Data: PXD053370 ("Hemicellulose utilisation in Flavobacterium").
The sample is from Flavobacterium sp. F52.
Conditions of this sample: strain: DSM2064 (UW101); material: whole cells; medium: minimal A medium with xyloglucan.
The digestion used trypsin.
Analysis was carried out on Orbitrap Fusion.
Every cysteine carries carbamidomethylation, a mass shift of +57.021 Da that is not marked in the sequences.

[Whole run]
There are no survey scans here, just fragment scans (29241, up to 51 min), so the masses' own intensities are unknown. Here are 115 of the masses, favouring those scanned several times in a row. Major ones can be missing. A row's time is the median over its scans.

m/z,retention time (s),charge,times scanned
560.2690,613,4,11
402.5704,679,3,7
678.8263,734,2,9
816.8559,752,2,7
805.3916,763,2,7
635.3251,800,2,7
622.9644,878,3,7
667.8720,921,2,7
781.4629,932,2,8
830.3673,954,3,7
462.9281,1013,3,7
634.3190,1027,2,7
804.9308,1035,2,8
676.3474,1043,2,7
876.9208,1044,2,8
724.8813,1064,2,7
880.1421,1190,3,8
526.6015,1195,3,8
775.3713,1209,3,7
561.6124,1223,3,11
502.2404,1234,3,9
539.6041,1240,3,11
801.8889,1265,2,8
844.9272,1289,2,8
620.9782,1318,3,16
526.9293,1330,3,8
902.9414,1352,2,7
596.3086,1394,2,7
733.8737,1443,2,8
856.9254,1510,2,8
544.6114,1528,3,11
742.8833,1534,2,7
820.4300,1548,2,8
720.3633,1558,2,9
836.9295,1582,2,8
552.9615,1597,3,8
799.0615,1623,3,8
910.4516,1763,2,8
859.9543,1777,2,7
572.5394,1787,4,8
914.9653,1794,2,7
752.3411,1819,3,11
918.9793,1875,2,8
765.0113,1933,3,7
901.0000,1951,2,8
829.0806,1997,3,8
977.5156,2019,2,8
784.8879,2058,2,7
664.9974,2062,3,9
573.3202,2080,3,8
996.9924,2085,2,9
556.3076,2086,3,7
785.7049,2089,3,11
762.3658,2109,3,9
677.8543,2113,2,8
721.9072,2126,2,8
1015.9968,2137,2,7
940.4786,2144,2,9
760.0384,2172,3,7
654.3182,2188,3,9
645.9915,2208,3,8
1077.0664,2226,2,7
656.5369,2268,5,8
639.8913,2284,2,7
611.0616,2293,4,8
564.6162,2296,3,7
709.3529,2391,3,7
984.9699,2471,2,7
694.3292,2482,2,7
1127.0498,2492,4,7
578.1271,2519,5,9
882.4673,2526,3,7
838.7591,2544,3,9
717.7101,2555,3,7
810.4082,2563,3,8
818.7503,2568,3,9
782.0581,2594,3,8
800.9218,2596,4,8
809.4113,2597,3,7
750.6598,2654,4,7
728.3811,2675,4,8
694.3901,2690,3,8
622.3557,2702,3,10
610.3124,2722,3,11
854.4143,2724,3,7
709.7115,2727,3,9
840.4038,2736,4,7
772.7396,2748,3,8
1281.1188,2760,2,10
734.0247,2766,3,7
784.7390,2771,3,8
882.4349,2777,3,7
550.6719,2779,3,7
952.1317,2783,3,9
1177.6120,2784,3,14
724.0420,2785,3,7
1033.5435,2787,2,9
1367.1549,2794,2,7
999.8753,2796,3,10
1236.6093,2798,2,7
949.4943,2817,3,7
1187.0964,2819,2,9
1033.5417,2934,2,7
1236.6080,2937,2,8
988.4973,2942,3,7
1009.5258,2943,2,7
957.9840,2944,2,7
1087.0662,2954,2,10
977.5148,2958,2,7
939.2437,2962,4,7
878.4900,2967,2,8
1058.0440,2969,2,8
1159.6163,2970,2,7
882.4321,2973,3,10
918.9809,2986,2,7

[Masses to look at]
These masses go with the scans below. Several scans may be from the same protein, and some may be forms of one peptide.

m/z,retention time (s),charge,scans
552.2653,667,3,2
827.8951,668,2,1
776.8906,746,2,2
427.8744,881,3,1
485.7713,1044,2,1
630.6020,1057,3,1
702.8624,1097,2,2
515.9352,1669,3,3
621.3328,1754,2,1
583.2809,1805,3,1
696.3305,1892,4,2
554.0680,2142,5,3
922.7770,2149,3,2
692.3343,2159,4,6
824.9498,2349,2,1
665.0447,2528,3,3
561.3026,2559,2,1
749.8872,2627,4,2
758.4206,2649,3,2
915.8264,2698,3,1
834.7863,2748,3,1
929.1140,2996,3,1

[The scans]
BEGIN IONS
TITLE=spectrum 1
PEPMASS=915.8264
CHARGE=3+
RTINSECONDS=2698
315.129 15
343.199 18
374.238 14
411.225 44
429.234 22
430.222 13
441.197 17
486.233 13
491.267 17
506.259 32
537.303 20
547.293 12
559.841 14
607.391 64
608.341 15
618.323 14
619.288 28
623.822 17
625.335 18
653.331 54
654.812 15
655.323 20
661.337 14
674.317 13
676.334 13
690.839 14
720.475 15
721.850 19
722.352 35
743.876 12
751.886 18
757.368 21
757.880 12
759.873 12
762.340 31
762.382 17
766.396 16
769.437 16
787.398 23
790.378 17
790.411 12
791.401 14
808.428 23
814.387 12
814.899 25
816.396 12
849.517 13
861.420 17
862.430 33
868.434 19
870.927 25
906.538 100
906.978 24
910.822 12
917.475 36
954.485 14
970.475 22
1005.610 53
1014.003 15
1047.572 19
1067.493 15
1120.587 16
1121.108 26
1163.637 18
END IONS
First choice: DKVYFPGYVMIEANLVGEIPHIIK, confident, 99%
From: Transcription termination/antitermination protein NusG (nusG, A0A1G5K6W0, Flavobacterium anhuiense)
Fragment matches: int EAN = 315.13, b3 = 343.20, b4 = 506.26, y10(2+) = 559.84, y5 = 607.39, a5 = 625.34, b5 = 653.33, int PGYVMI = 661.34, y6 = 720.48, b12(2+) = 721.85, b13(2+) = 757.37, b7-17 = 790.38, b14(2+) = 814.39, y7 = 849.52, b15-17(2+) = 862.43, b15(2+) = 870.93, y8 = 906.54, b8 = 970.48, y9 = 1005.61
Probable second peptide in the scan: DVLTFGQNLSFAYINK/2 at m/z 915.47, with y3 = 374.24, b4 = 429.23, y4 = 537.30, y5 = 608.34

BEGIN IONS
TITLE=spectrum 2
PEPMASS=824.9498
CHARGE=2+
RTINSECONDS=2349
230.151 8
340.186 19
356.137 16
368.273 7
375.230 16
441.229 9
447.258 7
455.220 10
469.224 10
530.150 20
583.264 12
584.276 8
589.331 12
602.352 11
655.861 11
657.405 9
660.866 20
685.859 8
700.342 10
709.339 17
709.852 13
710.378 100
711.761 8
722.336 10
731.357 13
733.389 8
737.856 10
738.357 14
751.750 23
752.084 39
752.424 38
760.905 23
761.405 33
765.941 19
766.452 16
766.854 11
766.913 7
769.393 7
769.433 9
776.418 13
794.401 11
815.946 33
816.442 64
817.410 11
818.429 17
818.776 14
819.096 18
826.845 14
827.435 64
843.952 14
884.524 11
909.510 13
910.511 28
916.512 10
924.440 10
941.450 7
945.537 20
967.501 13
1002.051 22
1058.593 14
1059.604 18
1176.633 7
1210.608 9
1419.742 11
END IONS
First choice: KTPLELSFMQVEKV, confident, 99%
From: Transcription termination/antitermination protein NusG (nusG, A0A1G5K6W0, Flavobacterium anhuiense)
Fragment matches: b2 = 230.15, int PLE = 340.19, y3 = 375.23, y5 = 602.35, y12(2+) = 710.38, y6 = 733.39, b7-17 = 752.42, y13(2+) = 760.91, y13(2+)+i = 761.41, b7 = 769.43, p-18(2+) = 815.95, p-17(2+) = 816.44, b8 = 916.51, y8 = 967.50, y12 = 1419.74
Probable second peptide in the scan: SMHLNASSIPIEHGLVQAGIALGR/3 at m/z 824.45, with b3 = 356.14, b4 = 469.22, b5 = 583.26, y7 = 657.41, y9 = 884.52, b9 = 941.45

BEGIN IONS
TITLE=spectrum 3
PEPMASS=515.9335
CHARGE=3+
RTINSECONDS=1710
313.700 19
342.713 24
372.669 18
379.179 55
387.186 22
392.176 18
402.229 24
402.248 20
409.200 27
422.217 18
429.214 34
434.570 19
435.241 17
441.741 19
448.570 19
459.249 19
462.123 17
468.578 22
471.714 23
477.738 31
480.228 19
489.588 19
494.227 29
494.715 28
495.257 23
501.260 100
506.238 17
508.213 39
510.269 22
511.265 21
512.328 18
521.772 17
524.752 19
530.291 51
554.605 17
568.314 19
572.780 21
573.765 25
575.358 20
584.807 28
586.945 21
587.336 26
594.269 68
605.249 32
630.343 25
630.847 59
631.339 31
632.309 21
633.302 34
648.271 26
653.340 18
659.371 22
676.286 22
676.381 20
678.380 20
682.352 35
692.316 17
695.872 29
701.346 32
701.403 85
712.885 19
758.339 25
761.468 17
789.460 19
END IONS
First choice: ARHDNYLM[+15.9949]QLLR, fairly confident, 90%
Fragment matches: b4 = 480.23, b5 = 594.27, y5 = 676.38, y6 = 789.46

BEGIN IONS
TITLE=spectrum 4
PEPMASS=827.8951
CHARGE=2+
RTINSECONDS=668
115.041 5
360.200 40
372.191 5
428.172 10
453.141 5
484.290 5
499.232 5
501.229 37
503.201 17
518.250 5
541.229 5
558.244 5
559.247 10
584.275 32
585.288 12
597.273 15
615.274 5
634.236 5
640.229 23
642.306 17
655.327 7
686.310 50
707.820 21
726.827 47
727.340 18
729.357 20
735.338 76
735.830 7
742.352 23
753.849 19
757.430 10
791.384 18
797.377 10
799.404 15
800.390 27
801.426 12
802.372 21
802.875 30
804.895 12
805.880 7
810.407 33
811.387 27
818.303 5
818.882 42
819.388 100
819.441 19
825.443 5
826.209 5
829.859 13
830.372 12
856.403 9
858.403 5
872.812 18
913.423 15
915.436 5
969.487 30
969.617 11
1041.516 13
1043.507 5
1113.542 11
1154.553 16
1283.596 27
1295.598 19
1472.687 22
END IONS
First choice: GKGEENAINSASHGAGR, confident, 99%
From: 3'-phosphate/5'-hydroxy nucleic acid ligase (NU08_0378, A0A444W4Y4, Flavobacterium anhuiense)
Fragment matches: y4 = 360.20, b4 = 372.19, b5 = 501.23, b6-18 = 597.27, b6 = 615.27, y13(2+) = 642.31, y7 = 655.33, b7 = 686.31, y15-17(2+) = 726.83, y15(2+) = 735.34, y8 = 742.35, b8 = 799.40, p-18(2+) = 818.88, p-17(2+) = 819.39, y9 = 856.40, b9 = 913.42, y10 = 969.49, y12 = 1154.55, y13 = 1283.60, b13 = 1295.60

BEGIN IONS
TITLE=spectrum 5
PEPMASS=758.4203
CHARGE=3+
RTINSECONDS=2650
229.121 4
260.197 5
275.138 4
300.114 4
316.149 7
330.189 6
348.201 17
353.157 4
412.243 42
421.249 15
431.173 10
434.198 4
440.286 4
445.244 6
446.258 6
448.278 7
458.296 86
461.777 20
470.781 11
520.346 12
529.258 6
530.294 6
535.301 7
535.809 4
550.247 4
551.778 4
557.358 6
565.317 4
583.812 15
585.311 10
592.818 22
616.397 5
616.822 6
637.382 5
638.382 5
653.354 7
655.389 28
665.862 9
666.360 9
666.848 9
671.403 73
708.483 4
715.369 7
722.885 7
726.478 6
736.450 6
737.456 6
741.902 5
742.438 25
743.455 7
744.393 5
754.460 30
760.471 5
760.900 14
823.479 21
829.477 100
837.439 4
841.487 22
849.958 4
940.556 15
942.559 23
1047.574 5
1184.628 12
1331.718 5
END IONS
First choice: no confident match
Several fragments fit a peptide of similar m/z: HPLPPLVSVENFISAGGVPTLK/3 at m/z 758.09, with y2 = 260.20, b3 = 348.20, y4 = 458.30, b6 = 655.39, b7 = 754.46, y9 = 829.48, b9 = 940.56, y10 = 942.56

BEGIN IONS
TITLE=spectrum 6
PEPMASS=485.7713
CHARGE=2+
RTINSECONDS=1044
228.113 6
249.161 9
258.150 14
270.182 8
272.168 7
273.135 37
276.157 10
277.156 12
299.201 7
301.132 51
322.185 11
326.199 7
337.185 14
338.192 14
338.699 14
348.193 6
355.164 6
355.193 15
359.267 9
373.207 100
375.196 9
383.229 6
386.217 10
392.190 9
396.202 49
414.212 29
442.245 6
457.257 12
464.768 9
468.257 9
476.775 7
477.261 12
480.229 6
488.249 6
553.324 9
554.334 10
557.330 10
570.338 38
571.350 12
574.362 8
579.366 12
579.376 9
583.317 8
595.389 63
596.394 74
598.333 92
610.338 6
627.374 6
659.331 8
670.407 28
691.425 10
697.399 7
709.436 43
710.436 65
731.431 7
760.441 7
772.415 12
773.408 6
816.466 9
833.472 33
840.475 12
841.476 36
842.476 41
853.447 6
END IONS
First choice: HYIALPEK, confident, 99%
From: Polyphosphate:nucleotide phosphotransferase, PPK2 family (SAMN02927916_3055, A0ABY0LVV4, Flavobacterium anhuiense)
Fragment matches: int YI-28 = 249.16, y2-18 = 258.15, a2 = 273.14, y2 = 276.16, int YI = 277.16, b2 = 301.13, b6(2+) = 348.19, y3-18 = 355.19, y3 = 373.21, a3 = 386.22, b3-18 = 396.20, b3 = 414.21, p-18(2+) = 476.78, p-17(2+) = 477.26, y5 = 557.33, a5 = 570.34, b5 = 598.33, y6 = 670.41, y7-17 = 816.47, y7 = 833.47

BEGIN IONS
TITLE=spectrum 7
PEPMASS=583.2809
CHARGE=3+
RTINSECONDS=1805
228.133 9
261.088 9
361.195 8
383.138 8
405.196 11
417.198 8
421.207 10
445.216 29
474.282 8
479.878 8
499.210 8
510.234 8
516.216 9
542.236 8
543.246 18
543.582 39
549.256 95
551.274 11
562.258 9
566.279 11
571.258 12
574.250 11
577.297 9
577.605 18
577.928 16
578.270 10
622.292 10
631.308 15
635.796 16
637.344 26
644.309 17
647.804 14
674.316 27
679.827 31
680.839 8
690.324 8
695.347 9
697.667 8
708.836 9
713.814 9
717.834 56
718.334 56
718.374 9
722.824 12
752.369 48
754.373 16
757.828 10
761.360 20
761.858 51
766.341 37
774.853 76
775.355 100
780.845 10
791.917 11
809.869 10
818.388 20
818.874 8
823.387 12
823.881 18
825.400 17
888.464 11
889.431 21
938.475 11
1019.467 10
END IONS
First choice: TPTSTELEHDYLWR, confident, 98%
From: Polyphosphate:nucleotide phosphotransferase, PPK2 family (SAMN02927916_3055, A0ABY0LVV4, Flavobacterium anhuiense)
Fragment matches: y2 = 361.20, y6(2+) = 445.22, y3 = 474.28, y8(2+) = 566.28, p-17(3+) = 577.61, y9-17(2+) = 622.29, y4 = 637.34, y5 = 752.37, y12(2+) = 775.36, y13(2+) = 823.88, y6 = 889.43

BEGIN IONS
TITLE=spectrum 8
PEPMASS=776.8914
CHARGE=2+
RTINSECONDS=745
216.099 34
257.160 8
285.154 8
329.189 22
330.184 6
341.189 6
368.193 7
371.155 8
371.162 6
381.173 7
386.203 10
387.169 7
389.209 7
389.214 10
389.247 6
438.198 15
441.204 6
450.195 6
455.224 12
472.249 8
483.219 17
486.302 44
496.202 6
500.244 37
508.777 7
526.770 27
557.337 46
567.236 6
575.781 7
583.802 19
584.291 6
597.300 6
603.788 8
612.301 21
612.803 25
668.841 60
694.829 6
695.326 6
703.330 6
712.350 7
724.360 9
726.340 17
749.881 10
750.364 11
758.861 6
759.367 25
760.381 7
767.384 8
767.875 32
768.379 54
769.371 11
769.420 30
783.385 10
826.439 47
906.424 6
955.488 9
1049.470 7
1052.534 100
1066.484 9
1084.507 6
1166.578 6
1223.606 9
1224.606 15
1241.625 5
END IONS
First choice: SQIGNPEGPDAPNKK isolated at M+1, fairly confident, 90%
Fragment matches: b2 = 216.10, int IGN = 285.15, b4-18 = 368.19, int PEGP = 381.17, b4 = 386.20, y3 = 389.25, a5 = 472.25, b5-17 = 483.22, y4 = 486.30, int PEGPD = 496.20, b5 = 500.24, y10(2+) = 526.77, y5 = 557.34, int PEGPDA = 567.24, y11(2+) = 583.80, b6 = 597.30, y12-17(2+) = 603.79, y12(2+) = 612.30, y12(2+)+i = 612.80, y13(2+) = 668.84, b14-17(2+) = 694.83, b14-17(2+)+i = 695.33, b14(2+) = 703.33, y14-17(2+) = 724.36, b7 = 726.34, p-18(2+) = 767.38, p-17(2+) = 767.88, p-17(2+)+i = 768.38, y7 = 769.42, y8 = 826.44, y9 = 955.49, y10 = 1052.53, b11 = 1066.48, y11 = 1166.58, y12 = 1223.61, y12+i = 1224.61

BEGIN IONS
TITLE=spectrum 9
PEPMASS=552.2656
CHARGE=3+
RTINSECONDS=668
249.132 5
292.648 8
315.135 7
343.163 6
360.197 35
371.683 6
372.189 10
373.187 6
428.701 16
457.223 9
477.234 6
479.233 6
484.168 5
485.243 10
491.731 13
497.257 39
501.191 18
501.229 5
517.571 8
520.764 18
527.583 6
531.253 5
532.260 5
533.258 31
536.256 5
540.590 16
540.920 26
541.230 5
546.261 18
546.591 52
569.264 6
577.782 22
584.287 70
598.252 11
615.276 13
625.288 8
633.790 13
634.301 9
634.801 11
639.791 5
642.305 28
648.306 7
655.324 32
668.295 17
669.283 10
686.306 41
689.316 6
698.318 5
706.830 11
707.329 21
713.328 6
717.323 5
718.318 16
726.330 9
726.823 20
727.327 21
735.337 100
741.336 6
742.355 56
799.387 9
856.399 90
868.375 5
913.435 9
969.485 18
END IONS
Same neutral mass as scan 4, in a different charge state and at about the same time. Recurring here: that scan's b9, y4, y7, y8, y9, y10, y13(2+) and y15(2+).
First choice: GKGEENAINSASHGAGR, confident, 99%
From: 3'-phosphate/5'-hydroxy nucleic acid ligase (NU08_0378, A0A444W4Y4, Flavobacterium anhuiense)
Fragment matches: y5(2+) = 249.13, y6(2+) = 292.65, y4 = 360.20, y8(2+) = 371.68, b4 = 372.19, y9(2+) = 428.70, b9(2+) = 457.22, y10(2+) = 485.24, b10-18(2+) = 491.73, y5 = 497.26, b5 = 501.23, y11(2+) = 520.76, y16(3+) = 533.26, b11(2+) = 536.26, p-18(3+) = 546.26, p-17(3+) = 546.59, y12-17(2+) = 569.26, y12(2+) = 577.78, y6 = 584.29, b6-17 = 598.25, b6 = 615.28, y13-17(2+) = 633.79, b13-17(2+) = 639.79, y13(2+) = 642.31, b13(2+) = 648.31, y7 = 655.32, b7-18 = 668.30, b7-17 = 669.28, b7 = 686.31, y14-17(2+) = 698.32, y14(2+) = 706.83, y15-18(2+) = 726.33, y15-17(2+) = 726.82, y15-17(2+)+i = 727.33, y15(2+) = 735.34, y8 = 742.36, b8 = 799.39, y9 = 856.40, b9 = 913.44, y10 = 969.49

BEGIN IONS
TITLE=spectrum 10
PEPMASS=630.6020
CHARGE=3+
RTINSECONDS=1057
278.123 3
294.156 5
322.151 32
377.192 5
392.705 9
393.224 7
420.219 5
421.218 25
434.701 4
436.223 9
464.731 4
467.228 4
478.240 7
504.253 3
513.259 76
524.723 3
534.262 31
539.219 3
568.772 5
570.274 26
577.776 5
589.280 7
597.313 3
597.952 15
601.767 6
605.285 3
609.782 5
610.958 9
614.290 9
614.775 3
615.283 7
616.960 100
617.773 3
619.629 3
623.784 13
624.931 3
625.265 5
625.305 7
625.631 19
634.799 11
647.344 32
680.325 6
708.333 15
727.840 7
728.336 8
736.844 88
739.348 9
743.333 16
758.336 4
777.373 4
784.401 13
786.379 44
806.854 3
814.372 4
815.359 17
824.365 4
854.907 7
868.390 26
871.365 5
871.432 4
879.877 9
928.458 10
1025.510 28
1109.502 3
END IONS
First choice: MENDNEKNTAEFYER, fairly confident, 90%
Fragment matches: y3 = 467.23, y9-18(2+) = 570.27, y4 = 614.29, p-17(3+) = 624.93, p-17(3+)+i = 625.27, y10-18(2+) = 634.80, y5 = 743.33, y12(2+) = 758.34, y6 = 814.37, y13(2+) = 815.36, y14-17(2+) = 871.37, y14(2+) = 879.88

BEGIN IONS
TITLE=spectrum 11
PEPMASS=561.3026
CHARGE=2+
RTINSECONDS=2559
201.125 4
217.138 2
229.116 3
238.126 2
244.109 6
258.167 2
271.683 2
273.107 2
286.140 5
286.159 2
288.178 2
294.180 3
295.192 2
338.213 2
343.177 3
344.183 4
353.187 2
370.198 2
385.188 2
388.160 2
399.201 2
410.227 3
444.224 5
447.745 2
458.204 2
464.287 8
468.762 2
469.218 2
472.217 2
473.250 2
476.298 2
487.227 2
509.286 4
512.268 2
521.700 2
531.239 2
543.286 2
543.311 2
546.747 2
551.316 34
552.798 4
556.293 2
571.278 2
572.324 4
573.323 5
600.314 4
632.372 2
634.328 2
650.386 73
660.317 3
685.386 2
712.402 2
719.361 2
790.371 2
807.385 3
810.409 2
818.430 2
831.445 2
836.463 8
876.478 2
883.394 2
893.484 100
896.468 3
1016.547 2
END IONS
First choice: DIGWVSGIFK, confident, 99%
Fragment matches: a2 = 201.13, b2 = 229.12, int GW = 244.11, b3 = 286.14, y2 = 294.18, int GWV = 343.18, y7-17(2+) = 410.23, a4 = 444.22, y4 = 464.29, b4 = 472.22, a5 = 543.29, y5 = 551.32, b5 = 571.28, y6-18 = 632.37, y6 = 650.39, b8-18 = 810.41, y7 = 836.46, y8 = 893.48

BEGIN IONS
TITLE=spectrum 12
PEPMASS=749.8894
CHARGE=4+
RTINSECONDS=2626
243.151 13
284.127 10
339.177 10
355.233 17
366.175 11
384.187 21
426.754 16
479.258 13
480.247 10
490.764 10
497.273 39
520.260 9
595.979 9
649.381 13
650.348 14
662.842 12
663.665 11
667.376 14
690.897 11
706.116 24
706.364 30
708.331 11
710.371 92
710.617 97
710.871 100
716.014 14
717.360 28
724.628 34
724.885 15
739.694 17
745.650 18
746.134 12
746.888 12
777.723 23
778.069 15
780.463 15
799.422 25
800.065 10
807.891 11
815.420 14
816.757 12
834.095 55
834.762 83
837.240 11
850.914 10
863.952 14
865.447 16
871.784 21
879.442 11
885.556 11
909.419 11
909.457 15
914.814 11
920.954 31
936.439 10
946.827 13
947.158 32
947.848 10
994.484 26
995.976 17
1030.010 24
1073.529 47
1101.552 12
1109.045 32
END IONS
First choice: TGPQLGLLASAFDEFKNEVNKNDVVYK, fairly confident, 90%
Fragment matches: int GLLA = 355.23, b4-18 = 366.18, b4 = 384.19, b5-18 = 479.26, b5-17 = 480.25, b5 = 497.27, b7-17 = 650.35, b7 = 667.38, y25(4+) = 710.37, y25(4+)+i = 710.62, y25(4+)+2i = 710.87, y18(3+) = 716.01, y26(4+) = 724.63, y26(4+)+i = 724.89, y19(3+) = 739.69, b8 = 780.46, y22(3+) = 834.10, y23(3+) = 871.78, y15(2+) = 920.95, y25(3+) = 946.83, y25(3+)+i = 947.16, y16(2+) = 994.48, y17(2+) = 1030.01, y18(2+) = 1073.53, y19(2+) = 1109.05

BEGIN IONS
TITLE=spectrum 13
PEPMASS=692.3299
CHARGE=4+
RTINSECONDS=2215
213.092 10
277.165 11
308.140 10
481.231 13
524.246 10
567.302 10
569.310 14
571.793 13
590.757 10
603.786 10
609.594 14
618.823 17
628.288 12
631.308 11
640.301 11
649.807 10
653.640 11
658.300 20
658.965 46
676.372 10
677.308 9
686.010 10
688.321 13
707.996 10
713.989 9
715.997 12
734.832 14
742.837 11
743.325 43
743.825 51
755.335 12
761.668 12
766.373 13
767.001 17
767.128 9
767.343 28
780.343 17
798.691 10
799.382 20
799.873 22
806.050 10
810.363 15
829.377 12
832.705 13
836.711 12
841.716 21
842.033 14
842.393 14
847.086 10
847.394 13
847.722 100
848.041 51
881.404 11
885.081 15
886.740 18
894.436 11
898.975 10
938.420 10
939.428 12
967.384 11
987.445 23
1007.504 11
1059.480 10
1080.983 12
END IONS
First choice: LILEHTSPDYIDYFHQMSASDRK, fairly confident, 90%
Fragment matches: y10(2+) = 603.79, y16(3+) = 658.30, y12(2+) = 742.84, y13(2+) = 799.38, y21(3+) = 847.39, y22(3+) = 885.08, y15(2+) = 938.42, y18(2+) = 1080.98

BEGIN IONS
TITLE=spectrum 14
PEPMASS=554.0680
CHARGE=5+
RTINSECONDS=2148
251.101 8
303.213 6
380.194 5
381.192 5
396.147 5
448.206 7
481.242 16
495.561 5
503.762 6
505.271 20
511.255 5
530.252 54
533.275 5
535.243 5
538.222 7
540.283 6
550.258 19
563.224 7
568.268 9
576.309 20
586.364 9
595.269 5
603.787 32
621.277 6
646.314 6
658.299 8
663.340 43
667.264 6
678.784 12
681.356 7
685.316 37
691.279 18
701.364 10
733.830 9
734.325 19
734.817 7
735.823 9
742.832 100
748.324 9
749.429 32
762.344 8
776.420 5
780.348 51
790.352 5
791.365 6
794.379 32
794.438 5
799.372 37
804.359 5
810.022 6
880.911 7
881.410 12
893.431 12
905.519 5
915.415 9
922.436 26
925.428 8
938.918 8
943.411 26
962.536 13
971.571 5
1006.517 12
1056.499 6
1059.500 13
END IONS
The same neutral mass as scan 13, at another charge. The peaks in common include that scan's y10(2+), y12(2+), y13(2+) and y16(3+).
First choice: LILEHTSPDYIDYFHQMSASDRK, confident, 99%
Fragment matches: y2 = 303.21, int LEH = 380.19, int LEHT = 481.24, y12(3+) = 495.56, b9(2+) = 503.76, y4 = 505.27, y9(2+) = 530.25, int DYFH = 563.22, y5 = 576.31, y10-17(2+) = 595.27, y10(2+) = 603.79, y6-17 = 646.31, y16(3+) = 658.30, y6 = 663.34, y11(2+) = 685.32, y12-18(2+) = 733.83, y12(2+) = 742.83, b7-18 = 776.42, y7 = 794.38, b7 = 794.44, y13(2+) = 799.37, y14(2+) = 880.91, y14(2+)+i = 881.41, y8 = 922.44, b9 = 1006.52, y9 = 1059.50

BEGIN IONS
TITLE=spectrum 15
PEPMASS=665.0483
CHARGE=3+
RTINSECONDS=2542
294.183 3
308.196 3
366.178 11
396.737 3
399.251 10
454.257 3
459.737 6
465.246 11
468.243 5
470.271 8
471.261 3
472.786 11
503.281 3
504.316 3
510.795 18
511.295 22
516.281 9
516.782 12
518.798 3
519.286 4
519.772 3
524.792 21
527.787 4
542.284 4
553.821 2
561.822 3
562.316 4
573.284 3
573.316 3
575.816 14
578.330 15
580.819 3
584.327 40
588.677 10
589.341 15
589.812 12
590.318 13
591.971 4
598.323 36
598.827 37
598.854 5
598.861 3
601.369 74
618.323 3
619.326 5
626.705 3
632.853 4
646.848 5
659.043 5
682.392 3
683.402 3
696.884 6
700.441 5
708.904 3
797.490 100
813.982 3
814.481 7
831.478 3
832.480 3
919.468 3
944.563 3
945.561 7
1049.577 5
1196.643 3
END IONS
First choice: none found
Several fragments fit a peptide of similar m/z: DLHVIKDNLFPVPPLFK/3 at m/z 664.71, with y2 = 294.18, b3 = 366.18, b4 = 465.25, y4 = 504.32, b5 = 578.33, y5 = 601.37, y6 = 700.44, y7 = 797.49, y8 = 944.56

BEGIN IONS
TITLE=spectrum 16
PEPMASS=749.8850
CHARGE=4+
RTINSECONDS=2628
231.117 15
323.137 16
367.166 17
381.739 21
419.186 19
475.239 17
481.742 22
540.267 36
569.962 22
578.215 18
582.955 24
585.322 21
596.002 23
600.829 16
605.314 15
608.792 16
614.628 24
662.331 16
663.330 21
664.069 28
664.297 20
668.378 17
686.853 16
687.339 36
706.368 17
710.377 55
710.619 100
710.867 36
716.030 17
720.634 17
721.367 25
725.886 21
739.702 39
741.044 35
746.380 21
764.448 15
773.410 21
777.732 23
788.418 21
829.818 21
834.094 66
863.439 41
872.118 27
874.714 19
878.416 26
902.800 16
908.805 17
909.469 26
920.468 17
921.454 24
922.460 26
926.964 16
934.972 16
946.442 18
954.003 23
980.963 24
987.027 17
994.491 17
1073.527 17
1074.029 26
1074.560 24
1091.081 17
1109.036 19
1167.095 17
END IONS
Same precursor as scan 12 and at about the same time. The peaks in common include that scan's y16(2+), y18(2+), y18(3+), y19(2+), y19(3+), y22(3+) and y25(4+).
First choice: TGPQLGLLASAFDEFKNEVNKNDVVYK, tentative, 60%
Fragment matches: b4-17 = 367.17, y8-17(2+) = 481.74, y16(3+) = 663.33, y25(4+) = 710.38, y18(3+) = 716.03, y19(3+) = 739.70, y22(3+) = 834.09, y14(2+) = 863.44, y16(2+) = 994.49, y18(2+) = 1073.53, y18(2+)+i = 1074.03, y19(2+) = 1109.04

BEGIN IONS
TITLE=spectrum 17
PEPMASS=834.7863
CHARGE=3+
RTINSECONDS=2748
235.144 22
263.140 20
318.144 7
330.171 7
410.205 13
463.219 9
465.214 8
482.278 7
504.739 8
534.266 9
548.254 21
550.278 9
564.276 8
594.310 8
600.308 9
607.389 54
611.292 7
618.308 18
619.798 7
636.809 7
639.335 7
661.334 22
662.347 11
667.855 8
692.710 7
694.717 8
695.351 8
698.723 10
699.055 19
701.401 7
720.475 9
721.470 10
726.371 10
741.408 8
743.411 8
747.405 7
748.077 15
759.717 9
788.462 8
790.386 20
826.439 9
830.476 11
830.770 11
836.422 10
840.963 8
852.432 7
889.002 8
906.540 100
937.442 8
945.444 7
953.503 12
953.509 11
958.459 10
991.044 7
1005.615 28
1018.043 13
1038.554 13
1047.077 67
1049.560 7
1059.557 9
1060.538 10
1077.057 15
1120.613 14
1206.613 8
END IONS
Relative to scan 1, this peptide measures about 243.12 Da lighter. Shared peaks include that scan's y5, y6, y8 and y9. Shifted by that mass: that scan's b4 to 263.14 (b2 here), b5 to 410.21 (b3 here).
First choice: VYFPGYVMIEANLVGEIPHIIK, fairly confident, 90%
From: Transcription termination/antitermination protein NusG (nusG, A0A1G5K6W0, Flavobacterium anhuiense)
Fragment matches: a2 = 235.14, b2 = 263.14, int PGY = 318.14, b3 = 410.21, int YFPG = 465.21, int PGYVM = 548.25, b5 = 564.28, y5 = 607.39, int PGYVMI = 661.33, y6 = 720.48, y20(3+) = 747.41, y15-17(2+) = 830.48, y8 = 906.54, y9 = 1005.62, y19-17(2+) = 1038.55, y19(2+) = 1047.08, y20(2+) = 1120.61

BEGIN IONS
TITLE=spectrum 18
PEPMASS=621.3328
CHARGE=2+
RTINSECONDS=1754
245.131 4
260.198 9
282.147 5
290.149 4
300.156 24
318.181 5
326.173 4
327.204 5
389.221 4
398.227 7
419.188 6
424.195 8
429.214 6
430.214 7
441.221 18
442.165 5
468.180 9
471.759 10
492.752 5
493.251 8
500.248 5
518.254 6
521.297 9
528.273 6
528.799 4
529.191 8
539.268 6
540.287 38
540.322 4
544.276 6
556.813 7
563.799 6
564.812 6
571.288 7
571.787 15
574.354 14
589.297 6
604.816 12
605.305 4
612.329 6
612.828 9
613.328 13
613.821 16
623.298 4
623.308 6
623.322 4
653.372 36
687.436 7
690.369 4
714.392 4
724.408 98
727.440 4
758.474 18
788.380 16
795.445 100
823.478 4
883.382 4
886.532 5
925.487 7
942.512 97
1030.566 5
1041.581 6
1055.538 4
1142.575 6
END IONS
First choice: EAVFAAIVHER, confident, 99%
From: Starch-binding associating with outer membrane (SAMN02927916_0074, A0ABY0M7M2, Flavobacterium anhuiense)
Fragment matches: b3-18 = 282.15, int FAA = 290.15, b3 = 300.16, y5-18(2+) = 318.18, y7-18(2+) = 389.22, y7(2+) = 398.23, y3-17 = 424.20, b4-18 = 429.21, y3 = 441.22, y8(2+) = 471.76, b5-18 = 500.25, b5 = 518.25, y9(2+) = 521.30, y4 = 540.29, y10(2+) = 556.81, b6-18 = 571.29, b6 = 589.30, p-18(2+) = 612.33, y5 = 653.37, y6 = 724.41, y7 = 795.45, y8-17 = 925.49, y8 = 942.51, y9 = 1041.58

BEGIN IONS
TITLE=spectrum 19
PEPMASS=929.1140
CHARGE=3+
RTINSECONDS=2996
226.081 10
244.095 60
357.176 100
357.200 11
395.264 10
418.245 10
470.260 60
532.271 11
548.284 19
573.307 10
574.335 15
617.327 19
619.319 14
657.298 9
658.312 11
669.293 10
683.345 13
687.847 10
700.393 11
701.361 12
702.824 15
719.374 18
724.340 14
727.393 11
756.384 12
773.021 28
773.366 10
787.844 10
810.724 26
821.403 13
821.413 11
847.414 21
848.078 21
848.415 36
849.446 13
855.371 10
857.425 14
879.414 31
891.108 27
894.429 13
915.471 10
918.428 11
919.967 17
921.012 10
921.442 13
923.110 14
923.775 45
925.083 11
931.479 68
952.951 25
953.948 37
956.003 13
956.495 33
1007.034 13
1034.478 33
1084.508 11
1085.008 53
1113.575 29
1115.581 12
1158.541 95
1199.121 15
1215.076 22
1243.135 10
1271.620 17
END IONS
First choice: DQLLFTYFHFASSEELTHAMLER, confident, 99%
Fragment matches: b2-18 = 226.08, b2 = 244.10, b3 = 357.18, b4 = 470.26, y4 = 548.28, b5 = 617.33, y5 = 619.32, y11(2+) = 658.31, y6 = 756.38, y21(3+) = 848.08, y21(3+)+i = 848.42, y7 = 857.43, y15(2+) = 879.41, p-18(3+) = 923.11, y16(2+) = 952.95, y17(2+) = 1034.48, y18(2+) = 1085.01, y19(2+) = 1158.54, y20(2+) = 1215.08, y21(2+) = 1271.62

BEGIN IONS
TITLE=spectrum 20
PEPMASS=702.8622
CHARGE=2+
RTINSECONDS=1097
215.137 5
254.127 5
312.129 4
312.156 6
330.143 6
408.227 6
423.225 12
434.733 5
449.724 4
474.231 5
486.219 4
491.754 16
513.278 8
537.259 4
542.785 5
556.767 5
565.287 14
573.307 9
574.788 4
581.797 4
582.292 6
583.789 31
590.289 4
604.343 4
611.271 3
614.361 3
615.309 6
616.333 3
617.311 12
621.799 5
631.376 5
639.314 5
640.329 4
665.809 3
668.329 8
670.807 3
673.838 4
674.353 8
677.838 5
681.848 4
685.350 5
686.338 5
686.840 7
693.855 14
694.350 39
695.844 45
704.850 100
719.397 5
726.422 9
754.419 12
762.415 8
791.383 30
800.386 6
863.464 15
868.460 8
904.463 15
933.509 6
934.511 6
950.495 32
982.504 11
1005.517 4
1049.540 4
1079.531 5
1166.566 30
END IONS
First choice: NRIEQINNFEK, confident, 99%
From: Polyphosphate:nucleotide phosphotransferase, PPK2 family (SAMN02927916_3055, A0ABY0LVV4, Flavobacterium anhuiense)
Fragment matches: b2-17 = 254.13, y3 = 423.23, b7(2+) = 434.73, b8(2+) = 491.75, b4 = 513.28, y4 = 537.26, b9(2+) = 565.29, p-18(2+) = 693.86, p-17(2+) = 694.35, a6 = 726.42, b6 = 754.42, b7 = 868.46, b8 = 982.50

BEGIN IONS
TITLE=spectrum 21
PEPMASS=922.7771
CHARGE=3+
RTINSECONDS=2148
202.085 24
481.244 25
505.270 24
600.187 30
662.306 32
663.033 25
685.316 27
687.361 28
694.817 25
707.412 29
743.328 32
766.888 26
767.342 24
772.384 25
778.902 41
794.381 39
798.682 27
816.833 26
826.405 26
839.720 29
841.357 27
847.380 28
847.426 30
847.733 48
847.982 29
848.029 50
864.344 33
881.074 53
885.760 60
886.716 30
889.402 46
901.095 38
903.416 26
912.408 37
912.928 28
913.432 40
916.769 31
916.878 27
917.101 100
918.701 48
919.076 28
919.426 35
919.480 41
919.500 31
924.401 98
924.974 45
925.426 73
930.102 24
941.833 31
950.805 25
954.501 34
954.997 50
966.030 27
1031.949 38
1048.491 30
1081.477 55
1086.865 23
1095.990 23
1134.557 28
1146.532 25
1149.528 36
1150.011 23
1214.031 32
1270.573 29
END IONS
Same neutral mass as scan 14, in a different charge state and at about the same time. Shared peaks include that scan's y4, y7 and y11(2+).
First choice: LILEHTSPDYIDYFHQMSASDRK, fairly confident, 90%
Fragment matches: y4 = 505.27, y11(2+) = 685.32, b6 = 707.41, y7 = 794.38, y21(3+) = 847.38, p-18(3+) = 916.77, p-17(3+) = 917.10, y20(2+) = 1214.03, y21(2+) = 1270.57

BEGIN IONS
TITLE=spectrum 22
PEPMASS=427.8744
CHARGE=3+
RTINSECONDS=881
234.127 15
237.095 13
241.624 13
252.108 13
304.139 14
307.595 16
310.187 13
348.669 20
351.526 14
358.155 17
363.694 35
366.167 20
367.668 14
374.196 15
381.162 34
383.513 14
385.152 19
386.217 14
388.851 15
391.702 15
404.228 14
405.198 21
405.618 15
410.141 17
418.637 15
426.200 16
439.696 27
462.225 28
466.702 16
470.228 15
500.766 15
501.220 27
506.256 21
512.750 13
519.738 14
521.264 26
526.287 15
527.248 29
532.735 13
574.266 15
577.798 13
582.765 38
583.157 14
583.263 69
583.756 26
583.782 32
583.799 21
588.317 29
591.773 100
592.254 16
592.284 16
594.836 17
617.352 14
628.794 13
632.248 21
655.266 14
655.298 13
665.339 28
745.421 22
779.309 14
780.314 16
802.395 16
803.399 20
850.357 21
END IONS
First choice: VENHHNFAWK, confident, 99%
From: 3'-phosphate/5'-hydroxy nucleic acid ligase (NU08_0378, A0A444W4Y4, Flavobacterium anhuiense)
Fragment matches: b6(2+) = 366.17, y3-18 = 386.22, y3 = 404.23, b7(2+) = 439.70, b8-17(2+) = 466.70, y7(2+) = 470.23, y8(2+) = 527.25, y9-18(2+) = 582.77, y9-17(2+) = 583.26, y9(2+) = 591.77, y5 = 665.34, y6 = 802.40

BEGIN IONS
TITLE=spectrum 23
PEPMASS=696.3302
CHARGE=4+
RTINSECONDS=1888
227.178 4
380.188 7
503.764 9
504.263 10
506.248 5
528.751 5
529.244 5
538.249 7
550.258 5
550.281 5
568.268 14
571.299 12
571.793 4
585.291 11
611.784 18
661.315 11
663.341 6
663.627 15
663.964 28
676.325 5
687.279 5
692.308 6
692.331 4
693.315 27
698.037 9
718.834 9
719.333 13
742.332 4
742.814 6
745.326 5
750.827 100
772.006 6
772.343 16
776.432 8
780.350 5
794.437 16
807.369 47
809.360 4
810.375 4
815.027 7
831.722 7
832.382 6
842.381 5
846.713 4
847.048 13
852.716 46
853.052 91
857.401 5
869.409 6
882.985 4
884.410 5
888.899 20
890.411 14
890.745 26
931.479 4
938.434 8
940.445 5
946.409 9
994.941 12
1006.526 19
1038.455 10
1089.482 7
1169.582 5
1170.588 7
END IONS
Relative to scan 21, this peptide measures about 15.98 Da heavier. Shifted by that mass, divided by the ion's charge: that scan's y7 to 810.38, y11(2+) to 693.32, y21(3+) to 852.72.
First choice: LILEHTSPDYIDYFHQM[+15.9949]SASDRK, confident, 99%
Fragment matches: int LEH = 380.19, b9(2+) = 503.76, b9(2+)+i = 504.26, y9-64(2+) = 506.25, y9-18(2+) = 529.24, y9(2+) = 538.25, b10(2+) = 585.29, y10(2+) = 611.78, y11-64(2+) = 661.32, y6 = 663.34, y16(3+) = 663.63, y16(3+)+i = 663.96, y11(2+) = 693.32, y12(2+) = 750.83, y19(3+) = 772.01, b7-18 = 776.43, b7 = 794.44, y13(2+) = 807.37, y7 = 810.38, y20(3+) = 815.03, y21(3+) = 852.72, y21(3+)+i = 853.05, y14(2+) = 888.90, y22(3+) = 890.41, y22(3+)+i = 890.75, y8 = 938.43, y15(2+) = 946.41, y16(2+) = 994.94, b9 = 1006.53, y17(2+) = 1038.46, b10 = 1169.58, b10+i = 1170.59

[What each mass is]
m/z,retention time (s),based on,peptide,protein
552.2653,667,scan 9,GKGEENAINSASHGAGR,3'-phosphate/5'-hydroxy nucleic acid ligase (A0A444W4Y4)
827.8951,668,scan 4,GKGEENAINSASHGAGR,3'-phosphate/5'-hydroxy nucleic acid ligase (A0A444W4Y4)
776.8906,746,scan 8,SQIGNPEGPDAPNKK isolated at M+1,-
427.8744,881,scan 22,VENHHNFAWK,3'-phosphate/5'-hydroxy nucleic acid ligase (A0A444W4Y4)
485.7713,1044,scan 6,HYIALPEK,"Polyphosphate:nucleotide phosphotransferase, PPK2 family (A0ABY0LVV4)"
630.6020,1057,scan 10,MENDNEKNTAEFYER,-
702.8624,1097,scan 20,NRIEQINNFEK,"Polyphosphate:nucleotide phosphotransferase, PPK2 family (A0ABY0LVV4)"
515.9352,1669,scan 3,ARHDNYLM[+15.9949]QLLR,-
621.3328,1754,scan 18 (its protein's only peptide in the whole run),EAVFAAIVHER,Starch-binding associating with outer membrane (A0ABY0M7M2) (rests on one peptide)
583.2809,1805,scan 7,TPTSTELEHDYLWR,"Polyphosphate:nucleotide phosphotransferase, PPK2 family (A0ABY0LVV4)"
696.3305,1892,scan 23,LILEHTSPDYIDYFHQM[+15.9949]SASDRK,-
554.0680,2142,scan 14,LILEHTSPDYIDYFHQMSASDRK,-
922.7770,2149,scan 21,LILEHTSPDYIDYFHQMSASDRK,-
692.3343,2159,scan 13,LILEHTSPDYIDYFHQMSASDRK,-
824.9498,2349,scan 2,KTPLELSFMQVEKV,nusG
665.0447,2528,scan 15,unlabelled,-
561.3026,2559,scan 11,DIGWVSGIFK,-
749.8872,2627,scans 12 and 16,TGPQLGLLASAFDEFKNEVNKNDVVYK,-
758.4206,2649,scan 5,unlabelled,-
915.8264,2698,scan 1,DKVYFPGYVMIEANLVGEIPHIIK,nusG
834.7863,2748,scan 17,VYFPGYVMIEANLVGEIPHIIK,nusG
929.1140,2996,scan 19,DQLLFTYFHFASSEELTHAMLER,-

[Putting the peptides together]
- Scans 1, 2 and 17: 3 peptides of Transcription termination/antitermination protein NusG (nusG, A0A1G5K6W0, Flavobacterium anhuiense). These scans cover residues 61-84 and 170-183 of its 183 residues.
- Scans 4, 9 and 22: 2 peptides of 3'-phosphate/5'-hydroxy nucleic acid ligase (NU08_0378, A0A444W4Y4, Flavobacterium anhuiense). These scans cover residues 335-344 and 383-399 of its 473 residues.
- Scans 6, 7 and 20: 3 peptides of Polyphosphate:nucleotide phosphotransferase, PPK2 family (SAMN02927916_3055, A0ABY0LVV4, Flavobacterium anhuiense). These scans cover residues 94-115 and 160-170 of its 292 residues.